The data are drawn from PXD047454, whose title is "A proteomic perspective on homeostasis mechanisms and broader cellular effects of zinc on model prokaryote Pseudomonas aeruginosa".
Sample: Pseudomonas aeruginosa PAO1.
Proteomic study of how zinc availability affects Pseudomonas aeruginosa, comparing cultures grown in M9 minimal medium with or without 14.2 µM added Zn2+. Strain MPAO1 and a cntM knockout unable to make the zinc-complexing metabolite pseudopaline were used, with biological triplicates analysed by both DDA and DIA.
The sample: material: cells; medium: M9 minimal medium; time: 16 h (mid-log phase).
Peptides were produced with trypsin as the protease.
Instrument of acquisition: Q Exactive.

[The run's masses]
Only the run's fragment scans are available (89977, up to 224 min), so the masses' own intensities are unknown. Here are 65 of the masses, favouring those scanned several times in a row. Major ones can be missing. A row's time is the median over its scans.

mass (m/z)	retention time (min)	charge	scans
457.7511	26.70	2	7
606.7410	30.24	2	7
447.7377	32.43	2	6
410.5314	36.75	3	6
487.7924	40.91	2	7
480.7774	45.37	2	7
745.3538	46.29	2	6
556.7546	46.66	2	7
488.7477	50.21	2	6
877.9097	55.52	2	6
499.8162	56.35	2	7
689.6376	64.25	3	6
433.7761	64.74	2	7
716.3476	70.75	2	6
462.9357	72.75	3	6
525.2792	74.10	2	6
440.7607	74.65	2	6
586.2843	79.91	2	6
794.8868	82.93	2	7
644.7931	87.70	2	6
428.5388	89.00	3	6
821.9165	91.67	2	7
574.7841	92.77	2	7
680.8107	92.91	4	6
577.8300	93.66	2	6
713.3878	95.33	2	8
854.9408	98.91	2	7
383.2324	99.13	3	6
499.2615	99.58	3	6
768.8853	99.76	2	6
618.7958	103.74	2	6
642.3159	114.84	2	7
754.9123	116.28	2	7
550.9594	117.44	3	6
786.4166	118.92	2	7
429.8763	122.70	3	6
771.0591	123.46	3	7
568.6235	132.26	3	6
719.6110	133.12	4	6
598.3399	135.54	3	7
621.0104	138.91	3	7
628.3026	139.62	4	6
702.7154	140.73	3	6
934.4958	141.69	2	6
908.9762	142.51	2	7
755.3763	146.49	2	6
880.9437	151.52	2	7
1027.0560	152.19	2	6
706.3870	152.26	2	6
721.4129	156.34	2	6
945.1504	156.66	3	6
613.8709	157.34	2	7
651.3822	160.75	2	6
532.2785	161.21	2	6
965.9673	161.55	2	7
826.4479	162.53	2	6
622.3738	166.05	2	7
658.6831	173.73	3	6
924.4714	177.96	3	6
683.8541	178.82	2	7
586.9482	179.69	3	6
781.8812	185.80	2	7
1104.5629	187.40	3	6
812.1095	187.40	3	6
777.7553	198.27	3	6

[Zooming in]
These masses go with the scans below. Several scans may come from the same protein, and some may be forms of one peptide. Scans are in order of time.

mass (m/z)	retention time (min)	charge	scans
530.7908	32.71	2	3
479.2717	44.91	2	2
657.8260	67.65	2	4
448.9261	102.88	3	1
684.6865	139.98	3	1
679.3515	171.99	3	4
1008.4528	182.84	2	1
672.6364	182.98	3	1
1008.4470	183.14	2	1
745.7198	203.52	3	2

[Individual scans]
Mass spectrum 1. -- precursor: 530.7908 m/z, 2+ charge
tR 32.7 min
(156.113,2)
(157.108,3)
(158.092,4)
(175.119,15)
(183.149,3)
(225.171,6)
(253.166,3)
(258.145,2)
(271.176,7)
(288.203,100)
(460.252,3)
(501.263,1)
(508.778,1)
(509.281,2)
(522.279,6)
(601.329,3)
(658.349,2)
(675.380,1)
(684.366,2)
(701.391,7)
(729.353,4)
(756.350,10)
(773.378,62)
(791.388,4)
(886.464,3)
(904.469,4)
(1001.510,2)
Annotated peaks: y1 = 175.119, y2 = 288.203, y6 = 791.388, y7 = 904.469, b6 = 773.378, b7 = 886.464, y1-H2O = 157.108, y1-NH3 = 158.092, y2-NH3 = 271.176, y4-NH3 = 501.263, b2-NH3 = 253.166, b6-NH3 = 756.350, p-NH3(2+) = 522.279
Shortlist:
1. RITD(cam)TEIR - 55%
2. RITDTE(cam)IR - 20%
Same sequence; the site is what is uncertain.

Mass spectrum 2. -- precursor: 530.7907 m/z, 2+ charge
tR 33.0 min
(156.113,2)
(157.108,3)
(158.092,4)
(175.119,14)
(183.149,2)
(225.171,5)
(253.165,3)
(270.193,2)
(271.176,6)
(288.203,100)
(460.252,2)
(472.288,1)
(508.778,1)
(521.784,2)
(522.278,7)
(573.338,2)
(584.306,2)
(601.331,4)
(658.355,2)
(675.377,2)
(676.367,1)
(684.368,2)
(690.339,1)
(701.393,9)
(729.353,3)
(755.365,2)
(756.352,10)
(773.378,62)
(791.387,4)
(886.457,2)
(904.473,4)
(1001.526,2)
Annotated peaks: y1 = 175.119, y2 = 288.203, y5 = 690.339, y6 = 791.387, y7 = 904.473, b2 = 270.193, b6 = 773.378, b7 = 886.457, y1-H2O = 157.108, y1-NH3 = 158.092, y2-NH3 = 271.176, b2-NH3 = 253.165, b6-H2O = 755.365, b6-NH3 = 756.352, p-H2O(2+) = 521.784, p-NH3(2+) = 522.278
Shortlist:
1. RITDTE(cam)IR - 45%
2. RITD(cam)TEIR - 25%
Same sequence; the site is what is uncertain.

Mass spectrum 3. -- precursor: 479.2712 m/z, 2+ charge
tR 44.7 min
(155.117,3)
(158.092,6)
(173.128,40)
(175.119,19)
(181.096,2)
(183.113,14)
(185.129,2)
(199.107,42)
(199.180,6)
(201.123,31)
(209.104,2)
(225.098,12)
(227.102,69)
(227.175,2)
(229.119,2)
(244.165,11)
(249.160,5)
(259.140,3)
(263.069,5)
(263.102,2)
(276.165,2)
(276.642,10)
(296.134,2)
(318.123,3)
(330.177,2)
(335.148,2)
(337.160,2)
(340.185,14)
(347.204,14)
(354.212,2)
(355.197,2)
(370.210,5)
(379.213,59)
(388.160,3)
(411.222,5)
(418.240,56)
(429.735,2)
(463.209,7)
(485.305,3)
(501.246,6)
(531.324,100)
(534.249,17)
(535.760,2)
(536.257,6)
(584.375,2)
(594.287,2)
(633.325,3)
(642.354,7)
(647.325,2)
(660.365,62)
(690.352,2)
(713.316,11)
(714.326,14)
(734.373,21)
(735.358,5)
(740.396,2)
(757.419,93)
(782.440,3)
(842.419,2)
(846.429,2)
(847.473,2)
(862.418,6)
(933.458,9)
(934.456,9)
Annotated peaks: y1 = 175.119, y2 = 276.165, y3 = 347.204, y4 = 418.240, y5 = 531.324, y6 = 660.365, y7 = 757.419, y7(2+) = 379.213, y8(2+) = 429.735, b2 = 201.123, y1-NH3 = 158.092, y2-NH3 = 259.140, y3-NH3 = 330.177, y6-H2O = 642.354, y7-NH3 = 740.396, y7-H2O(2+) = 370.210, b2-H2O = 183.113, a2 = 173.128, int. TP-H2O = 181.096, int. IA = 185.129, int. TP = 199.107, int. PE = 227.102, int. PEI = 340.185, int. PEIA = 411.222
Shortlist:
1. VTPEIAATR - 99%

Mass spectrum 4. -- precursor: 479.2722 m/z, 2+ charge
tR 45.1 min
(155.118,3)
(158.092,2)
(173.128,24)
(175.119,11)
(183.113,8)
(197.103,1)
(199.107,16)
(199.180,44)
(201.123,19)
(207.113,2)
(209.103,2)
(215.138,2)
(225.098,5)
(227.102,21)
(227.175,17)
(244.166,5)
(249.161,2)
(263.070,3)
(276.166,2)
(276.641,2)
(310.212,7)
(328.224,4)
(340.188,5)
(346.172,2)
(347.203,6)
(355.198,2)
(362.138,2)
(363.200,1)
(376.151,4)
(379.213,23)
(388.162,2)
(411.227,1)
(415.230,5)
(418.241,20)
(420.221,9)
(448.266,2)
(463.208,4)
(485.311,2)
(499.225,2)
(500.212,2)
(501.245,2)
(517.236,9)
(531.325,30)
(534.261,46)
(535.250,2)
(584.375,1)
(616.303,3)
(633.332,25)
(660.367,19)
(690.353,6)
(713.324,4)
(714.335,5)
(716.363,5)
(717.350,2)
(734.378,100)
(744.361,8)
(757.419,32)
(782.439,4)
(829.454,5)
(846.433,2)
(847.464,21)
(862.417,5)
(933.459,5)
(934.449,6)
The same precursor as scan 3 and at about the same time. Recurring here: that scan's y1, y2, y3, y4, y5, y6, y7 and y7(2+).
Annotated peaks: y1 = 175.119, y2 = 276.166, y3 = 347.203, y4 = 418.241, y5 = 531.325, y6 = 660.367, y7 = 757.419, y7(2+) = 379.213, b2 = 201.123, y1-NH3 = 158.092, b2-H2O = 183.113, a2 = 173.128, int. PEI = 340.188
Shortlist:
1. VTPEIAATR - 99%

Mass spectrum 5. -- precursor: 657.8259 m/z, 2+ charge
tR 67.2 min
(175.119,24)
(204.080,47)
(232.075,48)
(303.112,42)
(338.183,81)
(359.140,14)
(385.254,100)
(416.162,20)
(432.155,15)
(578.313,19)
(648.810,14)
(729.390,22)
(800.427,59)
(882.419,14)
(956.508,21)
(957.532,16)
Annotated peaks: y1 = 175.119, y3 = 385.254, y6 = 729.390, y7 = 800.427, y9 = 956.508, b3 = 359.140, b4 = 416.162, p-H2O(2+) = 648.810
Shortlist:
1. C(cam)PTGVATQDPLR - 99%

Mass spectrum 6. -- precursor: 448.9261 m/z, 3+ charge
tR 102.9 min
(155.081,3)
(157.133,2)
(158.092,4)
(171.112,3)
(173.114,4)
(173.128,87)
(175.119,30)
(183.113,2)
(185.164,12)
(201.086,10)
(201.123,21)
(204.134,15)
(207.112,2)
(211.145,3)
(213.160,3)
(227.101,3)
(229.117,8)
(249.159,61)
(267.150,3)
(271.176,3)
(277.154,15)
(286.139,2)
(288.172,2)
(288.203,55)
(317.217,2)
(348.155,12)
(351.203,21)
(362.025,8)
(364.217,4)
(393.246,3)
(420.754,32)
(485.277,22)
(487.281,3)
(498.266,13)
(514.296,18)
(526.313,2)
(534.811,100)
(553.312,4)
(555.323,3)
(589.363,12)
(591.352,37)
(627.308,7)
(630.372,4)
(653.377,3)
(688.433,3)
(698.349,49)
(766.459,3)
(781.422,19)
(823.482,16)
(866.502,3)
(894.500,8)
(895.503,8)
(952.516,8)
Annotated peaks: y1 = 175.119, y2 = 288.203, y4 = 514.296, y7(2+) = 420.754, y8(2+) = 485.277, y9(2+) = 534.811, y10(2+) = 591.352, b2 = 277.154, y1-NH3 = 158.092, y2-NH3 = 271.176, y5-NH3 = 653.377, y6-NH3 = 766.459, y7-NH3 = 823.482, y8-NH3 = 952.516, a2 = 249.159, int. GI = 171.112, int. LV-CO = 185.164, int. VE-CO = 201.123, int. LV = 213.160, int. PE = 227.101, int. VE = 229.117, int. VEG = 286.139
Shortlist:
1. YLVEGIRPEIR - 99%

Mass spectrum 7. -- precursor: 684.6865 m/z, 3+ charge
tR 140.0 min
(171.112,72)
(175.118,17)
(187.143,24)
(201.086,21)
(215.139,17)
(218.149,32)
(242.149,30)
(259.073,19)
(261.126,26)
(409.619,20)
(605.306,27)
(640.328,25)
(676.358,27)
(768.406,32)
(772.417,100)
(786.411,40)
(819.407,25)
Annotated peaks: y2 = 218.149, y7 = 772.417, y12(2+) = 640.328, b2 = 171.112, b3 = 242.149, int. AE = 201.086, int. M(ox)L = 261.126
Shortlist:
1. GLAEM(ox)LAAAGLEHPSQLEAK - 90%

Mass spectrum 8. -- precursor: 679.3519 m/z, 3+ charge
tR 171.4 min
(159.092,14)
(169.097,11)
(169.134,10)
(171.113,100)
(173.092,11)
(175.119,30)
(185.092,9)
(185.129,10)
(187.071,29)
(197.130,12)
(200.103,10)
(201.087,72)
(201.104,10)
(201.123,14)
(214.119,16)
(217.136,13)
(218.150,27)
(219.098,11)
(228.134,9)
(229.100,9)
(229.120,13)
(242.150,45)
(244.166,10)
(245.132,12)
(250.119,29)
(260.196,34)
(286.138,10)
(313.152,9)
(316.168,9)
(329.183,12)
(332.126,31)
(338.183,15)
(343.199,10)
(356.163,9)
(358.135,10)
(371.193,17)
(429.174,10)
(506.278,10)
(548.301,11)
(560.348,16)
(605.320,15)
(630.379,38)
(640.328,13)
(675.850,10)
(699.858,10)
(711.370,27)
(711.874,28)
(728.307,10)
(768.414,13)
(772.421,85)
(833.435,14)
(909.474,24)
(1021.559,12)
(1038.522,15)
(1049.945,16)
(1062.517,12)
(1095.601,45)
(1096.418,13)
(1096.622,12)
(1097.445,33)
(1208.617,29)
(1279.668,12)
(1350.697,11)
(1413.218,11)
Compared with scan 7, this peptide measures about 16.00 Da lighter. Shared peaks include that scan's b2, b3, y2, y7 and y12(2+).
Annotated peaks: y2 = 218.150, y6(2+) = 338.183, y7 = 772.421, y8 = 909.474, y9 = 1038.522, y11 = 1208.617, y12 = 1279.668, y12(2+) = 640.328, y13 = 1350.697, y13(2+) = 675.850, y14(2+) = 711.370, y16(2+) = 833.435, b2 = 171.113, b3 = 242.150, b4 = 371.193, y2-NH3 = 201.123, y3-H2O = 329.183, a4 = 343.199, int. AAG = 200.103, int. AAA = 214.119, int. PSQ = 313.152, int. MLA = 316.168, int. AEM = 332.126, y14(2+) 13C = 711.874
Shortlist:
1. GLAEMLAAAGLEHPSQLEAK - 99%

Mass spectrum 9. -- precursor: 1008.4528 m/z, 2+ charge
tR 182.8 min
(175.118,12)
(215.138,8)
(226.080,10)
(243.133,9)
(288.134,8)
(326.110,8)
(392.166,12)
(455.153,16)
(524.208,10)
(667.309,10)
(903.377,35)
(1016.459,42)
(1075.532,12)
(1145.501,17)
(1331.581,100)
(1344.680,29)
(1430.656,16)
Annotated peaks: y1 = 175.118, y3 = 392.166, y8 = 903.377, y9 = 1016.459, y10 = 1145.501, y11 = 1331.581, y12 = 1430.656, b2-H2O = 226.080, b5-H2O = 455.153, b7-H2O = 667.309, int. EL-CO = 215.138, int. EL = 243.133
Shortlist:
1. ENGGDLVWELGSGYFGC(cam)R - 90%

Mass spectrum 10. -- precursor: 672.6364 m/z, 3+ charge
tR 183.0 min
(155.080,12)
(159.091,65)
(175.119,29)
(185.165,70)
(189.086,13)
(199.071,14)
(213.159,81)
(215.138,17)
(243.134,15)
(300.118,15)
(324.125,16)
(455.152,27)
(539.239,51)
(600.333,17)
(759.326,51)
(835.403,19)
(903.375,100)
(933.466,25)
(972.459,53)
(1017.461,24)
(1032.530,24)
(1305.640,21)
Annotated peaks: y1 = 175.119, y4 = 539.239, y6 = 759.326, y8 = 903.375, b5-H2O = 455.152, int. LV-CO = 185.165, int. LV = 213.159, int. EL-CO = 215.138, int. EL = 243.134, Imm-W = 159.091
Shortlist:
1. ENGGDLVWELGSGYFGC(cam)R - 60%

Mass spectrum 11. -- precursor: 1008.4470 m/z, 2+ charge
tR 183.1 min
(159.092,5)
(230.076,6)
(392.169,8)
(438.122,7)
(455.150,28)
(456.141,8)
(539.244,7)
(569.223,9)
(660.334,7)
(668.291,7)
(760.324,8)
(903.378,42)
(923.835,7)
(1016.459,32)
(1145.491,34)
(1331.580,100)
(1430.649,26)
The same precursor as scan 9 and at about the same time. Shared peaks include scan 9's y3, y8, y9, y10, y11 and y12.
Annotated peaks: y3 = 392.169, y4 = 539.244, y8 = 903.378, y9 = 1016.459, y10 = 1145.491, y11 = 1331.580, y12 = 1430.649, b5-H2O = 455.150, b6-NH3 = 569.223, b7-NH3 = 668.291, int. GGD = 230.076, Imm-W = 159.092
Shortlist:
1. ENGGDLVWELGSGYFGC(cam)R - 90%

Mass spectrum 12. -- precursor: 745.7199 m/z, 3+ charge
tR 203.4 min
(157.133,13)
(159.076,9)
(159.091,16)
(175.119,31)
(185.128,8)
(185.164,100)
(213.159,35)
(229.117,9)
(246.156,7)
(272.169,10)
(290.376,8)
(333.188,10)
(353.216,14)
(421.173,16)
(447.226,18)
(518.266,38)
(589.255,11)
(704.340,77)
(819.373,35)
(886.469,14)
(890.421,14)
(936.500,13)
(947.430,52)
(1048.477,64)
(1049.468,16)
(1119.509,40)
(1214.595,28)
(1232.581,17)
Annotated peaks: y1 = 175.119, y2 = 246.156, y3 = 333.188, y4 = 447.226, y5 = 518.266, y6 = 704.340, y7 = 819.373, y8 = 890.421, y9 = 947.430, y10 = 1048.477, y11 = 1119.509, y12 = 1232.581, b2 = 213.159, y12-H2O = 1214.595, b4-H2O = 353.216, b9-H2O = 886.469, a2 = 185.164, int. IA-CO = 157.133, int. SA = 159.076, int. IA = 185.128, int. DI = 229.117, int. SAFD = 421.173, Imm-W = 159.091
Shortlist:
1. IVSAFDIASVLATGADWANSAR - 99%

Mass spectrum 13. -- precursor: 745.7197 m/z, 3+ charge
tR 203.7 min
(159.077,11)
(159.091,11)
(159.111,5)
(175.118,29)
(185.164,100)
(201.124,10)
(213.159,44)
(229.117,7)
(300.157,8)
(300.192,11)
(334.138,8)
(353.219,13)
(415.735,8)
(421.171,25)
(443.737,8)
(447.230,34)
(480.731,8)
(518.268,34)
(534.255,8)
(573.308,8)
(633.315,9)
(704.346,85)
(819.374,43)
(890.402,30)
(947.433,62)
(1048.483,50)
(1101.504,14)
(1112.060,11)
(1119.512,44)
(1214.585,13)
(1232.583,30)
The same precursor as scan 12 and at about the same time. Recurring here: scan 12's y5, y6, y7, y8, y9, y10, y11 and y12.
Annotated peaks: y1 = 175.118, y4 = 447.230, y5 = 518.268, y6 = 704.346, y7 = 819.374, y8 = 890.402, y9 = 947.433, y10 = 1048.483, y11 = 1119.512, y12 = 1232.583, b2 = 213.159, b3 = 300.192, b6 = 633.315, y11-H2O = 1101.504, y12-H2O = 1214.585, b4-H2O = 353.219, a2 = 185.164, int. SA = 159.077, int. DI-CO = 201.124, int. DI = 229.117, int. DIA = 300.157, int. AFD = 334.138, int. SAFD = 421.171, Imm-W = 159.091
Shortlist:
1. IVSAFDIASVLATGADWANSAR - 99%

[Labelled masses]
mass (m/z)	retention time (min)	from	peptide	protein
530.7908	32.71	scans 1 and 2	RITD(cam)TEIR (uncertain)	Glutamate synthase domain-containing protein (Q9HY24), if the peptide is right
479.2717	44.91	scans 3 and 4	VTPEIAATR	Glutamate synthase domain-containing protein (Q9HY24)
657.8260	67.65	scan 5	C(cam)PTGVATQDPLR	Glutamate synthase domain-containing protein (Q9HY24)
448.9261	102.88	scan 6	YLVEGIRPEIR	Glutamate synthase domain-containing protein (Q9HY24)
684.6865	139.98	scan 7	GLAEM(ox)LAAAGLEHPSQLEAK	Glutamate synthase domain-containing protein (Q9HY24)
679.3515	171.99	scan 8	GLAEMLAAAGLEHPSQLEAK	Glutamate synthase domain-containing protein (Q9HY24)
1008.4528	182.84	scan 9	ENGGDLVWELGSGYFGC(cam)R	Glutamate synthase domain-containing protein (Q9HY24)
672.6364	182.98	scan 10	ENGGDLVWELGSGYFGC(cam)R (uncertain)	Glutamate synthase domain-containing protein (Q9HY24), if the peptide is right
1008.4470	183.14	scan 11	ENGGDLVWELGSGYFGC(cam)R	Glutamate synthase domain-containing protein (Q9HY24)
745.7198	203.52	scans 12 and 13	IVSAFDIASVLATGADWANSAR	Glutamate synthase domain-containing protein (Q9HY24)

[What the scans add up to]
- Scans 3, 4, 5, 6, 7, 8, 9, 11, 12 and 13: 6 peptides of Glutamate synthase domain-containing protein (PA3602, Q9HY24). These scans cover residues 69-79, 202-219, 263-271, 391-412, 431-442 and 465-484 of its 536 residues. Scans 1, 2 and 10 may belong here too.